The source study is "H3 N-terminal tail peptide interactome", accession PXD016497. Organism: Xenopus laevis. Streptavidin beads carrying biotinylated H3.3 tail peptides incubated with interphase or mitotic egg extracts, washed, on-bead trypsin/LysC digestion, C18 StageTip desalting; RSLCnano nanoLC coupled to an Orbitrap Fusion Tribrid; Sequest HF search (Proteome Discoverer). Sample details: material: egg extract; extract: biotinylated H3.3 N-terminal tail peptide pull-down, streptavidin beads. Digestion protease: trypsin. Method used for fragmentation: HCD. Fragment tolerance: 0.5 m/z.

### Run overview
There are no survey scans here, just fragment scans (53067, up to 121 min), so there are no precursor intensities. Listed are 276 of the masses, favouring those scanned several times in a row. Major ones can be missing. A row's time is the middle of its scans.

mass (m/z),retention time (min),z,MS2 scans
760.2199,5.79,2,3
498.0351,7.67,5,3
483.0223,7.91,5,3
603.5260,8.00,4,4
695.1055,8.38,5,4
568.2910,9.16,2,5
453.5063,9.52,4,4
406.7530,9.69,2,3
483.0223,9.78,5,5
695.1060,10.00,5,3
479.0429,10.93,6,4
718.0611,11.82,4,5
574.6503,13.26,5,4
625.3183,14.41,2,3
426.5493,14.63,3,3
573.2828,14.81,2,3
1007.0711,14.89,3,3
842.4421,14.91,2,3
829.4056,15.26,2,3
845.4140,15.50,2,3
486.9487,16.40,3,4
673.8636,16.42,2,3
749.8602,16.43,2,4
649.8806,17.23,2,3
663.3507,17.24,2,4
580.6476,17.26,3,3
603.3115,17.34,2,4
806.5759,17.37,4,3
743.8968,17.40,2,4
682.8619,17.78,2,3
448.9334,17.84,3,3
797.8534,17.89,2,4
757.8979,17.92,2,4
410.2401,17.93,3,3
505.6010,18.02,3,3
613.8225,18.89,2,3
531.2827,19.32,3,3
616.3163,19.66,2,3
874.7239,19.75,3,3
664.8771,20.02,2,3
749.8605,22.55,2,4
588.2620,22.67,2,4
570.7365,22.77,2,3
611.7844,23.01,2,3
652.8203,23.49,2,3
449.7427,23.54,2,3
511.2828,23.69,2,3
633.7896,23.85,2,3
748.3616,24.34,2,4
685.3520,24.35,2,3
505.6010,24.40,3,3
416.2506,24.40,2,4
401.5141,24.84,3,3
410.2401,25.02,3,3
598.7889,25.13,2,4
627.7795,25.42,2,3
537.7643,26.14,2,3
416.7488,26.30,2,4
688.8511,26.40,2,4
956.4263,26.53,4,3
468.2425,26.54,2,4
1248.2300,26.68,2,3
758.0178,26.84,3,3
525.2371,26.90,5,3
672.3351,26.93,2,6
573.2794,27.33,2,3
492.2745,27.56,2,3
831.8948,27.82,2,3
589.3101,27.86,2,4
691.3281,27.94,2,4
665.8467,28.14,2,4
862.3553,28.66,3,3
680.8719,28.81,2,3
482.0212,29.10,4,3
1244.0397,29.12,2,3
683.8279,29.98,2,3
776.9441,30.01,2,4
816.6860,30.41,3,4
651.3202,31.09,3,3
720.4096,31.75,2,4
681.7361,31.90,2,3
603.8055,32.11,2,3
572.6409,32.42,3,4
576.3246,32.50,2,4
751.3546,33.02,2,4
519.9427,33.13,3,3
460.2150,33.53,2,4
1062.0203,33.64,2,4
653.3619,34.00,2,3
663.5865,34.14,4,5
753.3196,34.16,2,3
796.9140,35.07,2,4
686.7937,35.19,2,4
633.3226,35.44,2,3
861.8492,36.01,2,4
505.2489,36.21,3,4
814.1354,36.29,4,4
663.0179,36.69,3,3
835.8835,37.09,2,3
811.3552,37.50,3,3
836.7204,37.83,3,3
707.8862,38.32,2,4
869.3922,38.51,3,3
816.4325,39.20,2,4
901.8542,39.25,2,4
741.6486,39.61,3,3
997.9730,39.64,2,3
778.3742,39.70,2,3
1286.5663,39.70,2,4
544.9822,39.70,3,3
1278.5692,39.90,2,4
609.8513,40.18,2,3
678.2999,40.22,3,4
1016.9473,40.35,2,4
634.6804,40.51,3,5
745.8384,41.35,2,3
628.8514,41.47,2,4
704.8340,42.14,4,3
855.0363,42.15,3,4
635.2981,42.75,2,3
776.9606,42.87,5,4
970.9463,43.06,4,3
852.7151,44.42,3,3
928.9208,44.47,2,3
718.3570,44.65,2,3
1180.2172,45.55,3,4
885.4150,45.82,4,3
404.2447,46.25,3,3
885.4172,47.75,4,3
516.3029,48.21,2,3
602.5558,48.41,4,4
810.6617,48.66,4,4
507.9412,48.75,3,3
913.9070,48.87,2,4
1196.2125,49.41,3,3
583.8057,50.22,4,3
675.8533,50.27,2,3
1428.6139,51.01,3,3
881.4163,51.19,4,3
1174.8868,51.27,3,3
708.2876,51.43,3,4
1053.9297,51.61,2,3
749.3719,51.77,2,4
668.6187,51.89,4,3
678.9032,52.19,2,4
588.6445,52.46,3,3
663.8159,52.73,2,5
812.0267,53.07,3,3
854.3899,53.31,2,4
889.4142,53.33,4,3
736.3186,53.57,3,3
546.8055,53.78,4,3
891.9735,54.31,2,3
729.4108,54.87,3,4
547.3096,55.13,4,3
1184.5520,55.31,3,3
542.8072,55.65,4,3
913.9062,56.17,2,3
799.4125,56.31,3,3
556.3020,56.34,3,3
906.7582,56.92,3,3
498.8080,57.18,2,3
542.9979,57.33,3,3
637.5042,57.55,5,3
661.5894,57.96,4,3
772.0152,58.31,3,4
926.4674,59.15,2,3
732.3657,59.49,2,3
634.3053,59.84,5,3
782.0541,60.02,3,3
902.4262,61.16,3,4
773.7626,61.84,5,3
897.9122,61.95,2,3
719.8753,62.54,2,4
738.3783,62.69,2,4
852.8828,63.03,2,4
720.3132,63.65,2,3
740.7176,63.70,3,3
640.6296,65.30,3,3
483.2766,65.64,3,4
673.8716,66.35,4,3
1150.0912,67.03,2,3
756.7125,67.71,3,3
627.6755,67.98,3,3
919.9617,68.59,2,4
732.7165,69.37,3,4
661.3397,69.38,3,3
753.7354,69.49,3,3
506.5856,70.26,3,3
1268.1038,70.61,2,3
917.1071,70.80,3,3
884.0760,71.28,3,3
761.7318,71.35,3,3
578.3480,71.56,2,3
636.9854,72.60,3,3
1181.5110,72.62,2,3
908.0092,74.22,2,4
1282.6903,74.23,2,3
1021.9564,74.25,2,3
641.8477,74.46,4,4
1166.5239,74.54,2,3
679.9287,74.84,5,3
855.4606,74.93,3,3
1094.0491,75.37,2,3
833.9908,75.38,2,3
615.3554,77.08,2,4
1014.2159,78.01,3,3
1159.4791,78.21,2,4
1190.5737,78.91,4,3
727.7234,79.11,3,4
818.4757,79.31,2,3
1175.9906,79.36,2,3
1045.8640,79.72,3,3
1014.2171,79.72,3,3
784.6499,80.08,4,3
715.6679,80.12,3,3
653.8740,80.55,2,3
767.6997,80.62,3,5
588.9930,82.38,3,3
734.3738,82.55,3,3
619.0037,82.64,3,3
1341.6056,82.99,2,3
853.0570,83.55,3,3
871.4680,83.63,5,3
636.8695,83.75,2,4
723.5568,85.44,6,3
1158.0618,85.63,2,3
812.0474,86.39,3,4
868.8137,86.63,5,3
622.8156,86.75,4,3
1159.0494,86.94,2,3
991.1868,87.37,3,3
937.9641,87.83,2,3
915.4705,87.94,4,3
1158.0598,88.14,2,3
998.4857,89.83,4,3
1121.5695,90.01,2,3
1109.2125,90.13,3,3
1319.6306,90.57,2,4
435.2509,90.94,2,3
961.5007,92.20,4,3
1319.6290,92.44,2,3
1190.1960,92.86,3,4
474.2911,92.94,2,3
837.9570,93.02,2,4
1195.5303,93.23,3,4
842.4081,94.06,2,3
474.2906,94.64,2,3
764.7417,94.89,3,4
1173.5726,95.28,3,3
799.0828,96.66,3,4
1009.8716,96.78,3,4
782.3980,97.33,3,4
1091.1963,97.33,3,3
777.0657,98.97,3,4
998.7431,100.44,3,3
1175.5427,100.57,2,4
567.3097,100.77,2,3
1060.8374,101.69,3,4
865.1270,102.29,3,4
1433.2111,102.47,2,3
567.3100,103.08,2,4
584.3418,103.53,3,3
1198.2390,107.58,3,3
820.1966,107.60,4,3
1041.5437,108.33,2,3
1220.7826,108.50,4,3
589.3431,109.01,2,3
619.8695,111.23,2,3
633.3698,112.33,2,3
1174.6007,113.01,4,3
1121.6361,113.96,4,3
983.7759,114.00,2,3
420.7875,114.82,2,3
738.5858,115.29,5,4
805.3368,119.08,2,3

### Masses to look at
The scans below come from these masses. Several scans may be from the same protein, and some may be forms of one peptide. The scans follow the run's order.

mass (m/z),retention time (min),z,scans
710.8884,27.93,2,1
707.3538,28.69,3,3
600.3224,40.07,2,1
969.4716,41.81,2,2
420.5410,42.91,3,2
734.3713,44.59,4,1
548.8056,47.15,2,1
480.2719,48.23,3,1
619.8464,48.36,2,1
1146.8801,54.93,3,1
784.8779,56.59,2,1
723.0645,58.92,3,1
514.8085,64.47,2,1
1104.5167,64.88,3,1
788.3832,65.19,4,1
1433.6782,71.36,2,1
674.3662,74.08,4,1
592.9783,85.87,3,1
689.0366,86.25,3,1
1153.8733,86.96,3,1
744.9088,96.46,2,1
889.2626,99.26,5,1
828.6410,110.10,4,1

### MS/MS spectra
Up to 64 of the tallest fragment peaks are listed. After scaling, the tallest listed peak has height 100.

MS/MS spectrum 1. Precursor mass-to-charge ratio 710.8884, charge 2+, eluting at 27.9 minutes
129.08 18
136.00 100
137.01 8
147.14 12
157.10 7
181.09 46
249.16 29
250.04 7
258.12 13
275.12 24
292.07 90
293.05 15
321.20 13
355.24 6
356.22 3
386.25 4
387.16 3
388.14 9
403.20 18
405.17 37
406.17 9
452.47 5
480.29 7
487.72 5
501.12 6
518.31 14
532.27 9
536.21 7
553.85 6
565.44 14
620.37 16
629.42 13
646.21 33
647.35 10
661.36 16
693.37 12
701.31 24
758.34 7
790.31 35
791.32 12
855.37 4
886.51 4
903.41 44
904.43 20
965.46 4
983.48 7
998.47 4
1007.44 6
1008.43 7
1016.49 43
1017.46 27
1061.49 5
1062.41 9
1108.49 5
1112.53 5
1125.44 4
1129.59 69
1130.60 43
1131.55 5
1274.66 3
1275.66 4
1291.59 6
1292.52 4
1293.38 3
Peak assignments: y1 +K at 147.14, y2 +Q at 275.12, y3 +K at 403.20, y4 +E at 532.27, y5 +E at 661.36, y6 +E at 790.31, y7 +I at 903.41, y8 +L at 1016.49, y9 +L at 1129.59, y9++ at 565.44, y10++ +Q at 629.42, b2 +YQ at 292.07, b3 +L at 405.17, b4 +L at 518.31, b10 at 1274.66, y1-H2O at 129.08, y2-NH3 at 258.12, y3-NH3 at 386.25, y7-NH3 at 886.51, y8-H2O at 998.47, y9-NH3 at 1112.53, y10-H2O++ at 620.37, b3-NH3 at 388.14, b4-NH3 at 501.12, b3 isotope at 406.17, y6 isotope at 791.32, y7 isotope at 904.43, y8 isotope at 1017.46, y9 isotope at 1130.60
Top hit: YQLLIEEEKQK
Probability correct: 99%
From: Ubiquitin carboxyl-terminal hydrolase (uchl5.L, Q0D260)

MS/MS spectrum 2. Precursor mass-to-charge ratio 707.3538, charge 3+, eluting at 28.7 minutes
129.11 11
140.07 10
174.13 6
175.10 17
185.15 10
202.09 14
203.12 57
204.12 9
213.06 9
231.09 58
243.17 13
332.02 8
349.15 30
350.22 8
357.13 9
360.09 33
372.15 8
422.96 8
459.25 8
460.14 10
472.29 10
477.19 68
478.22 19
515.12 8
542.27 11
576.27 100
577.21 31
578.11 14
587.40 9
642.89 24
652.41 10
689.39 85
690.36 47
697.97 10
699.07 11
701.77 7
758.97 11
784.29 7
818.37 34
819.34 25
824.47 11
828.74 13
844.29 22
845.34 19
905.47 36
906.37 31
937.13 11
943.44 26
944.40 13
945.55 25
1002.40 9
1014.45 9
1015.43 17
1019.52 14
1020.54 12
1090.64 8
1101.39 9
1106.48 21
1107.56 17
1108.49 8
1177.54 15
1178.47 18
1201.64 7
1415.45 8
Peak assignments: y1 +R at 175.10, y3 +SS at 349.15, y4 +Q at 477.19, y5 +V at 576.27, y6 +L at 689.39, y7 +E at 818.37, y8 +S at 905.47, y9 +N at 1019.52, y10 +S at 1106.48, y11 +A at 1177.54, y15++ at 824.47, y17++ +EL at 945.55, b2 +TE at 231.09, b3 +E at 360.09, b7 at 844.29, b7++ at 422.96, b8 +V at 943.44, b8++ at 472.29, b9 +A at 1014.45, b10 +S at 1101.39, y4-H2O at 459.25, y4-NH3 at 460.14, b2-H2O at 213.06, b10-H2O++ at 542.27, b12-H2O++ at 642.89, a2 at 203.12, y3 isotope at 350.22, y4 isotope at 478.22, y5 isotope at 577.21, y6 isotope at 690.36, b8 isotope at 944.40, y9 isotope at 1020.54, y10 isotope at 1107.56
Top hit: TEELNKEVASNSELVQSSR
Probability correct: 99%
From: Keratin, type I cytoskeletal 16 (KRT16, P08779, Homo sapiens) (or a close relative), a common contaminant

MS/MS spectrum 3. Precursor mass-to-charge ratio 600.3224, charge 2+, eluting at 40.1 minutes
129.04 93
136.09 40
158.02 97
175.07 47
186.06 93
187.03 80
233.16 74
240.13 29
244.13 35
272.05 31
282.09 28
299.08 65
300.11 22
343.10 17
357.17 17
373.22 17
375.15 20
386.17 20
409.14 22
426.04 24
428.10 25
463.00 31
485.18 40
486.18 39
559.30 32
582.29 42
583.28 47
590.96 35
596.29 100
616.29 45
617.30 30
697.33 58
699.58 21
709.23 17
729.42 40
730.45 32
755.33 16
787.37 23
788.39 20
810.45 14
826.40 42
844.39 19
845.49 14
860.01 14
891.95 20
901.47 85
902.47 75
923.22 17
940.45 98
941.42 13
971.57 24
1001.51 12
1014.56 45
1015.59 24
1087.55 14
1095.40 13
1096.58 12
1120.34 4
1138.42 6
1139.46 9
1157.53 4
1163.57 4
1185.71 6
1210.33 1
Peak assignments: y5 at 559.30, y6 +G at 616.29, y7 +I at 729.42, y8 +D at 844.39, y9 +G at 901.47, y10 +L at 1014.56, b2 +NA at 186.06, b3 +L at 299.08, b8 at 755.33, y1-H2O at 129.04, b3-NH3 at 282.09, a2 at 158.02, p-H2O++ at 590.96, y10 isotope at 1015.59
Top hit: NALGDIGNQIGK
Probability correct: 99%
From: Cyclin B1 S homeolog (ccnb1.S, Q6IR86)

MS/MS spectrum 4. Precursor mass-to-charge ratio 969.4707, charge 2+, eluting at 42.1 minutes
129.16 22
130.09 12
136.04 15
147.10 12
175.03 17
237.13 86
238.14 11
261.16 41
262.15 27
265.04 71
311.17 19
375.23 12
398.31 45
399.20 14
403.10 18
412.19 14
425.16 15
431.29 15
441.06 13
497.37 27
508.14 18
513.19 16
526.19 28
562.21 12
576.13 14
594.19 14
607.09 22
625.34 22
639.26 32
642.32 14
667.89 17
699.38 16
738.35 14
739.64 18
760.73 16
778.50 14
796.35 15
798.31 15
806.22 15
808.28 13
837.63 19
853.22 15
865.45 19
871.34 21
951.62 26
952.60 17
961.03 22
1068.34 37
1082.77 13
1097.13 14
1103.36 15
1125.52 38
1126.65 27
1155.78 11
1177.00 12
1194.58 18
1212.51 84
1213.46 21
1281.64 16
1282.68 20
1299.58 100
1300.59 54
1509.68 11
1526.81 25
Peak assignments: y1 +K at 147.10, y3 +GG at 261.16, y4 +H at 398.31, y5 +V at 497.37, y6 +Q at 625.34, y7 +I at 738.35, y10 +SQD at 1068.34, y11 +G at 1125.52, y12 +S at 1212.51, y13 +S at 1299.58, y15 +NL at 1526.81, y16++ +F at 837.63, b2 +TY at 265.04, b3 +F at 412.19, b4 +N at 526.19, b5 +L at 639.26, y1-H2O at 129.16, y12-H2O at 1194.58, y15-NH3 at 1509.68, b4-H2O at 508.14, b7-NH3 at 796.35, a2 at 237.13, b8-NH3 or y8 at 853.22, imm(Y) at 136.04, y4 isotope at 399.20, y11 isotope at 1126.65, y12 isotope at 1213.46, y13 isotope at 1300.59
Top hit: TYFNLSSGSQDIQVHGGK
Probability correct: 70%
Alternatives: TYFNLSSGSQDLQVHGGK (confidence 30%)
From: Globin domain-containing protein (XELAEV_18045095mg, A0A974BZX8)

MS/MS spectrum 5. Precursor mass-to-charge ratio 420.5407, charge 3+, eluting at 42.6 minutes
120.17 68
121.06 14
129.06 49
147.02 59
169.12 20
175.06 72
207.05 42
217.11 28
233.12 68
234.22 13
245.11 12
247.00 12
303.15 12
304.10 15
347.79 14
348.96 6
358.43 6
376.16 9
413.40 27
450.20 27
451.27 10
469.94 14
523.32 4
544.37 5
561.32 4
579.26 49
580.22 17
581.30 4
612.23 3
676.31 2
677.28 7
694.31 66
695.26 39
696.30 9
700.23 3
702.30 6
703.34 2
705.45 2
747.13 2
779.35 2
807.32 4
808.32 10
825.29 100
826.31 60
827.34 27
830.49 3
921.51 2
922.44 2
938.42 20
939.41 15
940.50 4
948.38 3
Peak assignments: y2 +KR at 303.15, y3 +F at 450.20, y4 +E at 579.26, y5 +D at 694.31, y5++ at 347.79, y6 +M at 825.29, y6++ at 413.40, y7 +I at 938.42, y7++ at 469.94, y4-H2O at 561.32, y5-H2O at 676.31, y5-NH3 at 677.28, y6-H2O at 807.32, y6-NH3 at 808.32, b3-H2O at 304.10, a2 at 147.02, y1 or b2 at 175.06, imm(F) at 120.17, y3 isotope at 451.27, y4 isotope at 580.22, y5 isotope at 695.26, y6 isotope at 826.31
Top hit: SSFIMDEFKR
Probability correct: 99%
From: Elongation factor 1-gamma-A (eef1g-a, P26642) (or a close relative)

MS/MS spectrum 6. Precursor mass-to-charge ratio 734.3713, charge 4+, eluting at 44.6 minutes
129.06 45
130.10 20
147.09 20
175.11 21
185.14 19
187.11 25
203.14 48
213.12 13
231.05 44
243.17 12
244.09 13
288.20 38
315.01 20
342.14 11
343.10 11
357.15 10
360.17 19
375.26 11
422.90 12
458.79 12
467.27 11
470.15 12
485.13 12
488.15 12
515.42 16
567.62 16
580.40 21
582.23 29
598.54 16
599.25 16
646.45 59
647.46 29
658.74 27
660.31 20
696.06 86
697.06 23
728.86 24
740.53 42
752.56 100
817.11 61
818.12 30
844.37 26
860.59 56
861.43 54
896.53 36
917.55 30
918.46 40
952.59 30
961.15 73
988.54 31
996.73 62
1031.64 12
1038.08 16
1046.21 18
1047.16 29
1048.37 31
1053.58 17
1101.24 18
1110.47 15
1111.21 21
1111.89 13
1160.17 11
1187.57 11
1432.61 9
Compared with scan 2, the neutral mass is about 814.42 Da heavier. Recurring here: that scan's b2, b3, b7, b7++ and y1.
Peak assignments: y1 +R at 175.11, y2 +L at 288.20, y10++ at 582.23, y11++ +Q at 646.45, y12++ +V at 696.06, y13++ +L at 752.56, y14++ +E at 817.11, y15++ +S at 860.59, y16++ +N at 917.55, y17++ +S at 961.15, y18++ +A at 996.73, y19++ +V at 1046.21, y20++ +E at 1110.47, b2 +TE at 231.05, b3 +E at 360.17, b7 at 844.37, b7++ at 422.90, b2-H2O at 213.12, b3-H2O at 342.14, a2 at 203.14, a11 at 1187.57, y5-H2O or b11-H2O++ at 599.25
Top hit: TEELNKEVASNSELVQSSRSEVTELR
Probability correct: 99%
From: Keratin, type I cytoskeletal 16 (KRT16, P08779, Homo sapiens) (or a close relative), a common contaminant

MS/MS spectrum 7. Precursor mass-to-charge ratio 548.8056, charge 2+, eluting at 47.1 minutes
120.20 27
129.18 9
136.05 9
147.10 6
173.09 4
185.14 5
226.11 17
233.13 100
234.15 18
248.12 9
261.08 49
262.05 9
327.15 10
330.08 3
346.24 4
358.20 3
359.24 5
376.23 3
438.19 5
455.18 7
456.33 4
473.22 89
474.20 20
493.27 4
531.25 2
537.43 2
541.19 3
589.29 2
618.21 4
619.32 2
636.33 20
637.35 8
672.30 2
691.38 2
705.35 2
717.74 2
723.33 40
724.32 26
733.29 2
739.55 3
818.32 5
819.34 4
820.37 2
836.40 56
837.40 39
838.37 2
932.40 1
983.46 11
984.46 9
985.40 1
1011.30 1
Peak assignments: y1 +K at 147.10, y2 +T at 248.12, y3 +Q at 376.23, y4 +P at 473.22, y5 +Y at 636.33, y6 +S at 723.33, y7 +L at 836.40, y8 +F at 983.46, b2 +LF at 261.08, y1-H2O at 129.18, y3-H2O at 358.20, y3-NH3 at 359.24, y4-H2O at 455.18, y5-H2O at 618.21, y6-H2O at 705.35, y7-H2O at 818.32, b8-H2O at 932.40, a2 at 233.13, a3 at 346.24, imm(F) at 120.20, imm(Y) at 136.05, y4 isotope at 474.20, y5 isotope at 637.35, y7 isotope at 837.40
Top hit: LFLSYPQTK
Probability correct: 99%
From: Globin domain-containing protein (XELAEV_18045095mg, A0A974BZX8) (or a close relative)

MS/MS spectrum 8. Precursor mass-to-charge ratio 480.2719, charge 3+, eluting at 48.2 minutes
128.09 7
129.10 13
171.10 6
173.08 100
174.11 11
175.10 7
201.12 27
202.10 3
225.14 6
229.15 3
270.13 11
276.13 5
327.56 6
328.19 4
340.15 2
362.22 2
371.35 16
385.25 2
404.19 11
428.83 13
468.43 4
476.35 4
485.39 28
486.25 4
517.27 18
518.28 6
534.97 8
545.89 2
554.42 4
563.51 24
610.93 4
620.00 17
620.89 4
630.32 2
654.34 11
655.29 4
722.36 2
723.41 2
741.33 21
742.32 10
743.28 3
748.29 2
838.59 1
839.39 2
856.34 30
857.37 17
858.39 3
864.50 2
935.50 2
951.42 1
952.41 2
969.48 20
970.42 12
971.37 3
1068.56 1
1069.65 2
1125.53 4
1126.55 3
Peak assignments: y2 +TR at 276.13, y3 +Q at 404.19, y4 +L at 517.27, y5 +H at 654.34, y5++ at 327.56, y6 +S at 741.33, y7 +D at 856.34, y7++ at 428.83, y8 +L at 969.48, y8++ at 485.39, y9 +V at 1068.56, y9++ at 534.97, y10 +G at 1125.53, y10++ at 563.51, y11++ +L at 620.00, b2 +TV at 201.12, y6-H2O++ at 362.22, y7-NH3 at 839.39, y8-H2O++ at 476.35, y10-H2O++ at 554.42, y11-H2O++ at 610.93, a2 at 173.08, y6++ or b4 at 371.35, y5 isotope at 655.29, y6 isotope at 742.32, y7 isotope at 857.37, y8 isotope at 970.42, y10 isotope at 1126.55
Top hit: TVLGVLDSHLQTR
Probability correct: 99%
From: Elongation factor 1-gamma-A (eef1g-a, P26642)

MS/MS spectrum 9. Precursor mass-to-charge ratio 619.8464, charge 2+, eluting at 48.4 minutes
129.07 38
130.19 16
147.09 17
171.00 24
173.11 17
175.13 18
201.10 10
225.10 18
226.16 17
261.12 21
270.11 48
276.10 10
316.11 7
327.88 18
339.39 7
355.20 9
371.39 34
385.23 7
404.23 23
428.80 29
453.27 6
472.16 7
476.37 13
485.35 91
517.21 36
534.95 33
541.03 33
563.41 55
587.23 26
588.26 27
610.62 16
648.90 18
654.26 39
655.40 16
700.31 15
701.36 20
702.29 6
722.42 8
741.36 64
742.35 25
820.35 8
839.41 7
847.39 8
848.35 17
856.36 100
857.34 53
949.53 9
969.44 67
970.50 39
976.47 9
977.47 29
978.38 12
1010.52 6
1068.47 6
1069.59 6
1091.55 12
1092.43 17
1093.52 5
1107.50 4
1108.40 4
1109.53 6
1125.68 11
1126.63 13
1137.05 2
Against scan 8, this peptide measures about 200.12 Da lighter. The peaks in common include that scan's y7, y7++, y8, y8++, y9, y9++, y10 and y10++.
Peak assignments: y1 +R at 175.13, y2 +T at 276.10, y3 +Q at 404.23, y4 +L at 517.21, y5 +H at 654.26, y5++ at 327.88, y6 +S at 741.36, y6++ at 371.39, y7 +D at 856.36, y7++ at 428.80, y8 +L at 969.44, y8++ at 485.35, y9 +V at 1068.47, y9++ at 534.95, y10 +G at 1125.68, y10++ at 563.41, b2 +LG at 171.00, b3 +V at 270.11, b7 at 722.42, y7-NH3 at 839.41, y8-H2O++ at 476.37, y10-H2O at 1107.50, y10-NH3 at 1108.40, a4 at 355.20, p-H2O++ at 610.62, y5 isotope at 655.40, y6 isotope at 742.35, y7 isotope at 857.34, y8 isotope at 970.50
Top hit: LGVLDSHLQTR
Probability correct: 99%
From: Elongation factor 1-gamma-A (eef1g-a, P26642)

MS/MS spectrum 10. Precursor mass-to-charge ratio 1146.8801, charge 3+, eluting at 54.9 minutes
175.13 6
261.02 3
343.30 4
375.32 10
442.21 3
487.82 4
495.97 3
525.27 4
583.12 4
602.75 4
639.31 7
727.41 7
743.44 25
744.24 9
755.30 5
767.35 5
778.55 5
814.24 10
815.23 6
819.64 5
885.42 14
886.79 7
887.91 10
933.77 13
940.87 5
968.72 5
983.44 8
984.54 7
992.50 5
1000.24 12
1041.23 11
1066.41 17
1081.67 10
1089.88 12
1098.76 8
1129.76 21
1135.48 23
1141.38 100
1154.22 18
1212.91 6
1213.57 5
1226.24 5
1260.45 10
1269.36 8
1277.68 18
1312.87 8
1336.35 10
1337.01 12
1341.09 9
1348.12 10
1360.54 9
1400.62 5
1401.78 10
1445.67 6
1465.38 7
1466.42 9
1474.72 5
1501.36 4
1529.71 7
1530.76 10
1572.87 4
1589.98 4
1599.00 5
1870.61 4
Peak assignments: y1 +R at 175.13, y3 +LS at 375.32, y7 at 743.44, y8 +A at 814.24, y9 +A at 885.42, y10 +D at 1000.24, y12 +EM at 1260.45, y15 +VNV at 1572.87, y24++ at 1213.57, y26++ +MN at 1336.35, y27++ +E at 1400.62, y28++ +E at 1465.38, y29++ +E at 1529.71, b6 at 767.35, b17++ at 933.77, b20++ +VNV at 1089.88, b21++ +E at 1154.22, b24++ +MDA at 1312.87, b25++ +A at 1348.12, b28++ +PGV at 1474.72, b9-NH3 at 1066.41, b28-NH3++ at 1466.42, y7 isotope at 744.24, y8 isotope at 815.23
Top hit: KNHEEEMNALRGQVGGDVNVEMDAAPGVDLSR isolated at M+1
Probability correct: 70%
Alternatives: KNHEEEMLALRGQTGGDVNVEMDAAPGVDLSR (confidence 15%)
From: Keratin, type I cytoskeletal 14 (KRT14, P02533, Homo sapiens) (or a close relative), a common contaminant, if the peptide is right

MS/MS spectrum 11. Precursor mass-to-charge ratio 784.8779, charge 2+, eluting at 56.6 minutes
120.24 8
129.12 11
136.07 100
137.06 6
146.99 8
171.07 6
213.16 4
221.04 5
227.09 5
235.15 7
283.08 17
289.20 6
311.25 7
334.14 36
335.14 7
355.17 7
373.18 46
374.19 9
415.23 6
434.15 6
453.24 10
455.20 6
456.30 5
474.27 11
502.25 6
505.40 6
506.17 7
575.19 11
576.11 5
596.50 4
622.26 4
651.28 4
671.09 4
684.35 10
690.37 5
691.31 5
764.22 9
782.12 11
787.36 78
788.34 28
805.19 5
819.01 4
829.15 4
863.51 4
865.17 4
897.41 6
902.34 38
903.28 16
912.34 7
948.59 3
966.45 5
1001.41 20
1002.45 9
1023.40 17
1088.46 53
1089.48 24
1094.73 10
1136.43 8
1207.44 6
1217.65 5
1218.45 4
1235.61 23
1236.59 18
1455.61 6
Peak assignments: y1 +K at 146.99, y3 +PE at 373.18, y4 +T at 474.27, y5 +T at 575.19, y6 +D at 690.37, y7 +P at 787.36, y8 +D at 902.34, y9 +V at 1001.41, y10 +S at 1088.46, y11 +F at 1235.61, y13 +GY at 1455.61, b2 +LG at 171.07, b3 +Y at 334.14, y1-H2O at 129.12, y3-H2O at 355.17, y11-H2O at 1217.65, b7-H2O at 764.22, a4 at 453.24, a9 at 966.45, imm(F) at 120.24, imm(Y) at 136.07, y3 isotope at 374.19, y5 isotope at 576.11, y7 isotope at 788.34, y8 isotope at 903.28, y9 isotope at 1002.45, y10 isotope at 1089.48, y11 isotope at 1236.59
Top hit: LGYFSVDPDTTPEK
Probability correct: 99%
From: Glutamine--tRNA ligase (XELAEV_18025932mg, A0A974HMJ7)

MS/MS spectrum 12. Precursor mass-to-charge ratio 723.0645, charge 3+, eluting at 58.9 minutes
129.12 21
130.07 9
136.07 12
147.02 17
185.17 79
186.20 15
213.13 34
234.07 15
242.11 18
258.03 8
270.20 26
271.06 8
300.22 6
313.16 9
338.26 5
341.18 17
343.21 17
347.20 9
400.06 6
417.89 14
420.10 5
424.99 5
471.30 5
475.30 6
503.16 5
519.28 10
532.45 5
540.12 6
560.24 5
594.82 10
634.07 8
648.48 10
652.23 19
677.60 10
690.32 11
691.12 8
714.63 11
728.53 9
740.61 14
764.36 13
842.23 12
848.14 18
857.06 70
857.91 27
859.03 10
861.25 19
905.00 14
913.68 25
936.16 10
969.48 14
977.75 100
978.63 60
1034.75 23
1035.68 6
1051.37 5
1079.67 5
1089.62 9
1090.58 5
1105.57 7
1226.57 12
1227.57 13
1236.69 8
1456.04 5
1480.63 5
Peak assignments: y1 +K at 147.02, y2 +S at 234.07, y3 +L at 347.20, y5 +TA at 519.28, y10 at 1089.62, y11 +H at 1226.57, y12++ +K at 677.60, y13++ +T at 728.53, y14++ +A at 764.36, y16++ +GE at 857.06, y17++ +I at 913.68, y19++ +GA at 977.75, y19+++ at 652.23, b2 +VL at 213.13, b3 +G at 270.20, b4 +A at 341.18, y1-H2O at 129.12, a2 at 185.17, a3 at 242.11, a4 at 313.16, y10 isotope at 1090.58
Top hit: VLGAIGEATKHLDNLDTALSK isolated at M+1
Probability correct: 99%
From: Globin domain-containing protein (XELAEV_18045095mg, A0A974BZX8)

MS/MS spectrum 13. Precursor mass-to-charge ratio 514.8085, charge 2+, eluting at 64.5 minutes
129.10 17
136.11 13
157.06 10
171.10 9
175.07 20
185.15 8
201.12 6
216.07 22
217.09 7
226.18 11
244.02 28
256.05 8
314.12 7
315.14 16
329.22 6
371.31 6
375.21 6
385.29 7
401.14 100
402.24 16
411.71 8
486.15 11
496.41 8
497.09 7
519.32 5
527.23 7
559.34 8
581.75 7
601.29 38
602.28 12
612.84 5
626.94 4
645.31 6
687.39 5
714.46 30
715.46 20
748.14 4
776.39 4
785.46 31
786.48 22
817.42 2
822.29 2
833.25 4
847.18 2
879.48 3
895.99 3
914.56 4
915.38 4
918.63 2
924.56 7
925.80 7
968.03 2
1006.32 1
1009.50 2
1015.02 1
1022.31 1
Peak assignments: y1 +R at 175.07, y3 +LL at 401.14, y5 +SL at 601.29, y6 +L at 714.46, y7 +A at 785.46, y8 +E at 914.56, b2 +NE at 244.02, b3 +A at 315.14, y1-H2O at 157.06, b5-H2O at 497.09, a2 at 216.07, y3 isotope at 402.24, y5 isotope at 602.28
Top hit: NEALSLLLR
Probability correct: 99%
From: Glutamine--tRNA ligase (XELAEV_18025932mg, A0A974HMJ7)

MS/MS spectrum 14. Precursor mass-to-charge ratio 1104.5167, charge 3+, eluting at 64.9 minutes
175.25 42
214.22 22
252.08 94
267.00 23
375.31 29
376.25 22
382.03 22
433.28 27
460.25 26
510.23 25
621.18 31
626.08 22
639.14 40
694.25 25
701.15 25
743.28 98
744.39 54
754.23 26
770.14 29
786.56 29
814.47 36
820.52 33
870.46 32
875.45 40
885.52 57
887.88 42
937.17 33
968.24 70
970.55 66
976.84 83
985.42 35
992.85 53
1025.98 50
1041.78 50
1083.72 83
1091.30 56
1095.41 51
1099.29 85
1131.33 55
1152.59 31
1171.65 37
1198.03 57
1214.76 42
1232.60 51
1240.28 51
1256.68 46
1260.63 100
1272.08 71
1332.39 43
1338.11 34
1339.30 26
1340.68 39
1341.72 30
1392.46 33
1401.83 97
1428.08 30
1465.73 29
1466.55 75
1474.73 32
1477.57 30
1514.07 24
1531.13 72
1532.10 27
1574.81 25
Peak assignments: y1 +R at 175.25, y3 +LS at 375.31, y7 at 743.28, y8 +A at 814.47, y9 +A at 885.52, y11 +MD at 1131.33, y12 +E at 1260.63, y25++ at 1272.08, y27++ +EM at 1401.83, y28++ +E at 1466.55, y29++ +E at 1531.13, b2 +NH at 252.08, b4 +EE at 510.23, b5 +E at 639.14, b6 +M at 770.14, b16++ at 870.46, b18++ +VN at 976.84, b20++ +VE at 1091.30, b7-H2O++ at 433.28, y7 isotope at 744.39
Top hit: NHEEEMLALRGQ[Deamidated]TGGDVNVEMDAAPGVDLSR
Probability correct: 55%
Alternatives: NHEEEMLALRGQTGGDVN[Deamidated]VEMDAAPGVDLSR (confidence 25%); something unlisted (confidence 20%)
From: Keratin, type I cytoskeletal 16 (KRT16, P08779, Homo sapiens) (or a close relative), a common contaminant, if the peptide is right

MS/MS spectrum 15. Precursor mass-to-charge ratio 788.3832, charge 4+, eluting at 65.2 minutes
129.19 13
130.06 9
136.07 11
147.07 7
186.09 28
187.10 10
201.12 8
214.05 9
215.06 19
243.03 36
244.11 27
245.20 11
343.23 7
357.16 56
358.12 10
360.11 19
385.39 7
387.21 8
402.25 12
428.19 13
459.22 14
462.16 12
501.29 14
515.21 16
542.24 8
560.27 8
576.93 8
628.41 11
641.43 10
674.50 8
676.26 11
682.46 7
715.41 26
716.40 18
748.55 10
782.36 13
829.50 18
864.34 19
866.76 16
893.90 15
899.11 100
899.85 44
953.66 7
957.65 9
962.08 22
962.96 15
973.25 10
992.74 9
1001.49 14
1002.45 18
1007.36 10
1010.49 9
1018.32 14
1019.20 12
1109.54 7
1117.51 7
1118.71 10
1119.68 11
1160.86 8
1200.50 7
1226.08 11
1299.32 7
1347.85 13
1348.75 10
Peak assignments: y1 +K at 147.07, y5 at 462.16, y7 +VD at 676.26, y9 +GM at 864.34, y10 +H at 1001.49, y10++ at 501.29, y12 +AQ at 1200.50, y17++ at 829.50, y18++ +Q at 893.90, y19++ +H at 962.08, y20++ +L at 1018.32, y22++ +TV at 1118.71, y24++ +DV at 1226.08, y25++ +F at 1299.32, y25+++ at 866.76, y26++ +P at 1347.85, y26+++ at 899.11, b2 +IE at 243.03, b3 +N at 357.16, y2-H2O at 186.09, y6-NH3 at 560.27, y22-H2O++ at 1109.54, b6-H2O at 682.46, a2 at 215.06, a4 at 428.19, b3 isotope at 358.12
Top hit: IENVPFDVTVLHQSPAMAAQHGMVDNGSGK isolated at M+1
Probability correct: 80%
Alternatives: IENVPFDVTVLHQ[Deamidated]SPAMAAQHGMVDNGSGK (confidence 5%); something unlisted (confidence 15%)
From: Gelsolin (gsn.L, A0A8J1LI29)

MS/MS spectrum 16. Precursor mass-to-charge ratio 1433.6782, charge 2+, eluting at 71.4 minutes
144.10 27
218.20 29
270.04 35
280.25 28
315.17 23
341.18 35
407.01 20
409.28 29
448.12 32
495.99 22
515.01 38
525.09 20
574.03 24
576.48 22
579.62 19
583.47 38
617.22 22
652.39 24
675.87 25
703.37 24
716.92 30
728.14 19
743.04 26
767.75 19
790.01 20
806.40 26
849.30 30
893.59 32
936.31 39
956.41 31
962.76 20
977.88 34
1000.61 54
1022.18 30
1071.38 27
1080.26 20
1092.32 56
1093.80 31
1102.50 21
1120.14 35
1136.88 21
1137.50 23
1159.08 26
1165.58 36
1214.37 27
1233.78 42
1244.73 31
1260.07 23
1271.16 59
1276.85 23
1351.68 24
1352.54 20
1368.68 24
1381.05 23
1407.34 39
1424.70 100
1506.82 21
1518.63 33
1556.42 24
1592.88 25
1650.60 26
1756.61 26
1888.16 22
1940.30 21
Peak assignments: y2 +AK at 218.20, y7 at 806.40, y8 +S at 893.59, y10 +LS at 1093.80, b2 +RI at 270.04, b3 +A at 341.18, b8 at 956.41, b9 +D at 1071.38, p-H2O++ at 1424.70
Top hit: RIAEEEPMDTDQGSTLLSSMQSEIAK
Probability correct: 90%
From: Ubiquitin carboxyl-terminal hydrolase (uchl5.L, Q0D260)

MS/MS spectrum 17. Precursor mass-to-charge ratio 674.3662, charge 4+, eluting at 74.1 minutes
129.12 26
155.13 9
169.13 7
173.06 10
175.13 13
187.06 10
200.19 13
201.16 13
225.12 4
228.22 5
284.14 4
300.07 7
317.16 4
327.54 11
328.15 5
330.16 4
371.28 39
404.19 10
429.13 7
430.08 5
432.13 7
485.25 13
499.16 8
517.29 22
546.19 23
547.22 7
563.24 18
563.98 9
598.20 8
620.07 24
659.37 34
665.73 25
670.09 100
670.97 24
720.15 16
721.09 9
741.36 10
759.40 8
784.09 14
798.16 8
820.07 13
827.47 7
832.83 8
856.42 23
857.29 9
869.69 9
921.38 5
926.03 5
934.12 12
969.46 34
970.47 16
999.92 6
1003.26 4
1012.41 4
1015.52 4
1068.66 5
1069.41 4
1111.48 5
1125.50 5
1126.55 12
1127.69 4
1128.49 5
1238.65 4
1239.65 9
Relative to scan 8, this peptide measures about 1255.64 Da heavier. The peaks in common include that scan's y4, y6, y7, y8, y8++, y9, y10 and y10++.
Peak assignments: y1 +R at 175.13, y3 +QT at 404.19, y4 +L at 517.29, y6 +SH at 741.36, y6++ at 371.28, y7 +D at 856.42, y8 +L at 969.46, y8++ at 485.25, y9 +V at 1068.66, y10 +G at 1125.50, y10++ at 563.24, y14++ at 784.09, y22+++ at 832.83, b2 +QA at 200.19, b9 at 1015.52, b10 +I at 1128.49, b3-NH3 at 284.14, b10-NH3 at 1111.48, y13++ or b13-H2O++ at 720.15, p-H2O++++ at 670.09, y7 isotope at 857.29, y8 isotope at 970.47
Top hit: QATEQAKEEIKTVLGVLDSHLQTR
Probability correct: 99%
From: a variant or close relative of Elongation factor 1-gamma-A (eef1g-a, P26642)

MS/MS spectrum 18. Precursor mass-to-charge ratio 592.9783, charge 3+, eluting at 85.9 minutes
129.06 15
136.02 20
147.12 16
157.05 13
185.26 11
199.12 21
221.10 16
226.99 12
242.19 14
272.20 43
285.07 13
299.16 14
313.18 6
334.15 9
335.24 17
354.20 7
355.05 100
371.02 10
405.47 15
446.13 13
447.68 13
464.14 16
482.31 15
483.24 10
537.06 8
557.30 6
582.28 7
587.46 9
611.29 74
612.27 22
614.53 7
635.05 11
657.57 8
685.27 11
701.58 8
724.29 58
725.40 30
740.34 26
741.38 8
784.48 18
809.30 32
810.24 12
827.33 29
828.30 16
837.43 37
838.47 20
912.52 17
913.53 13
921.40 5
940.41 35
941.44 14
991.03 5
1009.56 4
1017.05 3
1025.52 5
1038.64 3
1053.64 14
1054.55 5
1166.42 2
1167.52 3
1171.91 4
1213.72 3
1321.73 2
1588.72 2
Peak assignments: y1 +K at 147.12, y3 +GM at 335.24, y4 +E at 464.14, y6 +LF at 724.29, y7 +L at 837.43, b2 +DR at 272.20, b3++ +P at 185.26, b4 +I at 482.31, b6 +EE at 740.34, b6++ at 371.02, b7 +S at 827.33, b8 +L at 940.41, b9 +L at 1053.64, b11++ +LF at 657.57, y1-H2O at 129.06, y4-H2O at 446.13, b7-H2O at 809.30, a9 at 1025.52, y5 or b5 at 611.29, y6 isotope at 725.40, b7-H2O isotope at 810.24, b7 isotope at 828.30, y7 isotope at 838.47, b8 isotope at 941.44, b9 isotope at 1054.55
Top hit: DRPIEESLLLFEGMK
Probability correct: 99%
From: a variant or close relative of Glutamine--tRNA ligase (XELAEV_18025932mg, A0A974HMJ7)

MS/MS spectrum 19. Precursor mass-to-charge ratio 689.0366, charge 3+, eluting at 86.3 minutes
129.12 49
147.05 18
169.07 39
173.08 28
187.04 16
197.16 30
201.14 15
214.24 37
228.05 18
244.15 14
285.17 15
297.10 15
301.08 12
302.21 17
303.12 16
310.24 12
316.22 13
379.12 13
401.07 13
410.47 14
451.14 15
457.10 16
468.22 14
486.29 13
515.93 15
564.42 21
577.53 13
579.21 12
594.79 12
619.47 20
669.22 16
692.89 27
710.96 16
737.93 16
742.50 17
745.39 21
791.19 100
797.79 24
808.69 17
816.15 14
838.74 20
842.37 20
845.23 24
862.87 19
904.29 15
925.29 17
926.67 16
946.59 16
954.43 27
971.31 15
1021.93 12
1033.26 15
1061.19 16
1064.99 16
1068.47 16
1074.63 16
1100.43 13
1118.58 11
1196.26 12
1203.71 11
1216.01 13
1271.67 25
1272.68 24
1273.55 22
Peak assignments: y1 +K at 147.05, y7 at 954.43, y10 +GFL at 1271.67, y11++ +L at 692.89, y12++ +V at 742.50, y16++ at 926.67, b3 +GGV at 214.24, b4 +A at 285.17, b16++ at 845.23, y1-H2O at 129.12, y13++ or y6 at 791.19, y10 isotope at 1272.68
Top hit: GGVASLPVLGFLYEERETK
Probability correct: 99%
From: Protein misato homolog 1 (msto1.L, A0A1L8FDK3)

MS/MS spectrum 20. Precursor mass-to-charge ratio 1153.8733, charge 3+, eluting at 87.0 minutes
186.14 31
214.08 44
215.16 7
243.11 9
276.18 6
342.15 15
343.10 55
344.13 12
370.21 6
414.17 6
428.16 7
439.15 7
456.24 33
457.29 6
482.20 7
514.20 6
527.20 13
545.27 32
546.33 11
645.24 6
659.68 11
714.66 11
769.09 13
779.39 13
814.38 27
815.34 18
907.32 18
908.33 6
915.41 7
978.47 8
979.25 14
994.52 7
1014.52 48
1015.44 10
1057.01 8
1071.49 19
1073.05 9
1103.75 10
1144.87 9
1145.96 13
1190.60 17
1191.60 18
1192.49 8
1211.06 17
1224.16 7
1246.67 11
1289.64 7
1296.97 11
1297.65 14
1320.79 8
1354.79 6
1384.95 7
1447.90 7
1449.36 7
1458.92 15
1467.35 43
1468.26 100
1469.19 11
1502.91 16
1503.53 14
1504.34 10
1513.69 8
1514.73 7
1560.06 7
Peak assignments: y2 +TR at 276.18, y5 +GVI at 545.27, y8 +PGD at 814.38, y9 +T at 915.41, y12 +SST at 1190.60, y13 +V at 1289.64, y13++ at 645.24, y15 +SH at 1513.69, y21++ at 1071.49, y21+++ at 714.66, y22++ +F at 1144.87, y23++ +M at 1211.06, y25++ +TA at 1296.97, y28++ +PED at 1467.35, y28+++ at 978.47, y29++ +A at 1502.91, b2 +NV at 214.08, b3 +E at 343.10, b4 +L at 456.24, b5 +A at 527.20, b4-NH3 at 439.15, b17-H2O++ at 907.32, a2 at 186.14, a4 at 428.16, b4 isotope at 457.29, y5 isotope at 546.33, y15 isotope at 1514.73
Top hit: NVELAPEDTAMFDGPLMDSHVSSTTPGDGVITR
Probability correct: 99%
From: Importin subunit alpha (kpna6.L, Q70PC5)

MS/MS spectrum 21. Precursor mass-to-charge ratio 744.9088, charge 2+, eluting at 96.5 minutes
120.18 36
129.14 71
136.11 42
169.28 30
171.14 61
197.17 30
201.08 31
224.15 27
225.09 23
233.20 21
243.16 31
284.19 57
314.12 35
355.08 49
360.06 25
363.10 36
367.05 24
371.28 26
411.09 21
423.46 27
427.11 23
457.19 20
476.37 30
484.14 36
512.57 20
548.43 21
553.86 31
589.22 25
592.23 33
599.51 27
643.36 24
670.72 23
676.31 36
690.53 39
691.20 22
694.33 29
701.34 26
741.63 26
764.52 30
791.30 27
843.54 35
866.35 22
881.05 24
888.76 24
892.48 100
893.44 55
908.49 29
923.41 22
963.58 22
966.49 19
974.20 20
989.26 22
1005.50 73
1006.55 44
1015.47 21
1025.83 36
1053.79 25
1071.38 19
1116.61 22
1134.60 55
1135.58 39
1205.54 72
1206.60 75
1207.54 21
Peak assignments: y3 +GMR at 363.10, y4 +L at 476.37, y5 +L at 589.22, y6 +S at 676.31, y7 +D at 791.30, y8 +T at 892.48, y9 +L at 1005.50, y10 +E at 1134.60, y11 +A at 1205.54, b2 +AV at 171.14, b3 +I at 284.19, b4 +A at 355.08, b5 +E at 484.14, y10-H2O at 1116.61, y8 isotope at 893.44, y9 isotope at 1006.55, y10 isotope at 1135.58
Top hit: AVIAELTDSLLGMR
Probability correct: 99%
From: Ribosome quality control complex subunit NEMF (nemf.L, A0A1L8F9T4)

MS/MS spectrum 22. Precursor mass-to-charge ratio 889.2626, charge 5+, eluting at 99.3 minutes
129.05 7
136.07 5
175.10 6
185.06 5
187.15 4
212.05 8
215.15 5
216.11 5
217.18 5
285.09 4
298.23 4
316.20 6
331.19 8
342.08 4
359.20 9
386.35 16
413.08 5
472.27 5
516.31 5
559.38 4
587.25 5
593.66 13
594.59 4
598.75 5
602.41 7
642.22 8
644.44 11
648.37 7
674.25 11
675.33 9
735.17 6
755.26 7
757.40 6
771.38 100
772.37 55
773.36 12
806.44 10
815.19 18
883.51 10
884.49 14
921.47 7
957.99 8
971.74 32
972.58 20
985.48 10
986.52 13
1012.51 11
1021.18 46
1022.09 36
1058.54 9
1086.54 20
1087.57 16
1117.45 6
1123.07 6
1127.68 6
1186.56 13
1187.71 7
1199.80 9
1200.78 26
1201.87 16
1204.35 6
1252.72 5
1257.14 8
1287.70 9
Peak assignments: y1 +R at 175.10, y4 +LVE at 516.31, y5 +A at 587.25, y6 +S at 674.25, y7 +P at 771.38, y7++ at 386.35, y8 +I at 884.49, y9 +T at 985.48, y10 +T at 1086.54, b5++ at 331.19, b7 +FL at 921.47, b8 +H at 1058.54, b9 +K at 1186.56, b9++ at 593.66, b10 +T at 1287.70, b10++ at 644.44, b12++ +PE at 757.40, b13++ +D at 815.19, b16++ +PSE at 971.74, b17++ +V at 1021.18, b20-H2O++ at 1117.45, y11 or b21++ at 1199.80, imm(Y) at 136.07, y7 isotope at 772.37, y10 isotope at 1087.57, b9 isotope at 1187.71
Top hit: LYDRLFLHKTPEDPSEVPGGFLSDLNTNSLTTIPSALVER
Probability correct: 99%
From: Glutamine--tRNA ligase (XELAEV_18025932mg, A0A974HMJ7)

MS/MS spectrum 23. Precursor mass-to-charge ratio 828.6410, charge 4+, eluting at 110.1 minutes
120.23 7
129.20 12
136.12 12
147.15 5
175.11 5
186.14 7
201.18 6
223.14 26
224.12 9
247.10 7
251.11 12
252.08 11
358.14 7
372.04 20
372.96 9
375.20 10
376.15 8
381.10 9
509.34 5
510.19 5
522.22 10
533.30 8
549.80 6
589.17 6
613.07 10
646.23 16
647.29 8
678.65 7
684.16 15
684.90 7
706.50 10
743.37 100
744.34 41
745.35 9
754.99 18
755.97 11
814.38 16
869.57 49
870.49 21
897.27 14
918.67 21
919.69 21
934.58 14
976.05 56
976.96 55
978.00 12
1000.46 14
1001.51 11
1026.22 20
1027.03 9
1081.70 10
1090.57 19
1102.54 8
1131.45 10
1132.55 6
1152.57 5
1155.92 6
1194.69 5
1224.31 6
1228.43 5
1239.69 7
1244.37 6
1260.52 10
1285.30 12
Peak assignments: y1 +R at 175.11, y3 +LS at 375.20, y5 +VD at 589.17, y6 +G at 646.23, y7 +P at 743.37, y8 +A at 814.38, y10 +DA at 1000.46, y11 +M at 1131.45, y12 +E at 1260.52, y27+++ at 934.58, b3 +NHE at 381.10, b16++ at 869.57, b18++ +VN at 976.05, b19++ +V at 1026.22, b20++ +E at 1090.57, b21++ +M at 1155.92, y3-NH3 at 358.14, b20-H2O++ at 1081.70, y6 isotope at 647.29, y7 isotope at 744.34, y10 isotope at 1001.51, y11 isotope at 1132.55
Top hit: NHEEEMLALRGQTGGDVNVEMDAAPGVDLSR isolated at M+1
Probability correct: 85%
Alternatives: something unlisted (confidence 15%)
From: Keratin, type I cytoskeletal 16 (KRT16, P08779, Homo sapiens) (or a close relative), a common contaminant

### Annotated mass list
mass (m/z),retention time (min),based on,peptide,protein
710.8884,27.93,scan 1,YQLLIEEEKQK,uchl5.L
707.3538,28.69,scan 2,TEELNKEVASNSELVQSSR,"KRT16 of Homo sapiens (or a close relative), a contaminant"
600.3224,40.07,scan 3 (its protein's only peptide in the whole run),NALGDIGNQIGK,ccnb1.S (rests on one peptide)
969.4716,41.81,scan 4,TYFNLSSGSQDIQVHGGK (I or L uncertain),Globin domain-containing protein (A0A974BZX8)
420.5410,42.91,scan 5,SSFIMDEFKR,eef1g-a (or a close relative)
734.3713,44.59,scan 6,TEELNKEVASNSELVQSSRSEVTELR,"KRT16 of Homo sapiens (or a close relative), a contaminant"
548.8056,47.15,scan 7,LFLSYPQTK,Globin domain-containing protein (A0A974BZX8) (or a close relative)
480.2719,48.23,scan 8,TVLGVLDSHLQTR,eef1g-a
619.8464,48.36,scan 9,LGVLDSHLQTR,eef1g-a
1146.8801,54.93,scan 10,KNHEEEMNALRGQVGGDVNVEMDAAPGVDLSR isolated at M+1 (uncertain),"KRT14 of Homo sapiens (or a close relative), a contaminant, if the peptide is right"
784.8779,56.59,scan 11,LGYFSVDPDTTPEK,Glutamine--tRNA ligase (A0A974HMJ7)
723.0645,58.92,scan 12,VLGAIGEATKHLDNLDTALSK isolated at M+1,Globin domain-containing protein (A0A974BZX8)
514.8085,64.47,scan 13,NEALSLLLR,Glutamine--tRNA ligase (A0A974HMJ7)
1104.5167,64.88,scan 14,NHEEEMLALRGQ[Deamidated]TGGDVNVEMDAAPGVDLSR (uncertain),"KRT16 of Homo sapiens (or a close relative), a contaminant, if the peptide is right"
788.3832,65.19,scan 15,IENVPFDVTVLHQSPAMAAQHGMVDNGSGK isolated at M+1 (modification uncertain),gsn.L
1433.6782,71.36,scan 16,RIAEEEPMDTDQGSTLLSSMQSEIAK,uchl5.L
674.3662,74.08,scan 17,QATEQAKEEIKTVLGVLDSHLQTR,a variant or close relative of eef1g-a
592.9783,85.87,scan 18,DRPIEESLLLFEGMK,a variant or close relative of Glutamine--tRNA ligase (A0A974HMJ7)
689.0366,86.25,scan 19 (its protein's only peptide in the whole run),GGVASLPVLGFLYEERETK,msto1.L (rests on one peptide)
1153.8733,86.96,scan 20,NVELAPEDTAMFDGPLMDSHVSSTTPGDGVITR,kpna6.L
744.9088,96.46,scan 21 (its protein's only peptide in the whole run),AVIAELTDSLLGMR,nemf.L (rests on one peptide)
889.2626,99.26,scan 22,LYDRLFLHKTPEDPSEVPGGFLSDLNTNSLTTIPSALVER,Glutamine--tRNA ligase (A0A974HMJ7)
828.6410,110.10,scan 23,NHEEEMLALRGQTGGDVNVEMDAAPGVDLSR isolated at M+1,"KRT16 of Homo sapiens (or a close relative), a contaminant"

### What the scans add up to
- Scans 1 and 16: 2 peptides of Ubiquitin carboxyl-terminal hydrolase (uchl5.L, Q0D260). These scans cover residues 241-277 of its 329 residues.
- Scans 2, 6 and 23: 3 peptides of Keratin, type I cytoskeletal 16 (KRT16, P08779, Homo sapiens), a common contaminant. These scans cover residues 254-284 and 312-337 of its 473 residues. Scan 14 may belong here too.
- Scans 4, 7 and 12: 3 peptides of Globin domain-containing protein (XELAEV_18045095mg, A0A974BZX8). These scans cover residues 33-80 of its 139 residues. 1 of the peptides could also come from a close relative.
- Scans 5, 8, 9 and 17: 4 peptides of Elongation factor 1-gamma-A (eef1g-a, P26642) or of its close relatives.
- Scans 11, 13, 18 and 22: 4 peptides of Glutamine--tRNA ligase (XELAEV_18025932mg, A0A974HMJ7) or of its close relatives.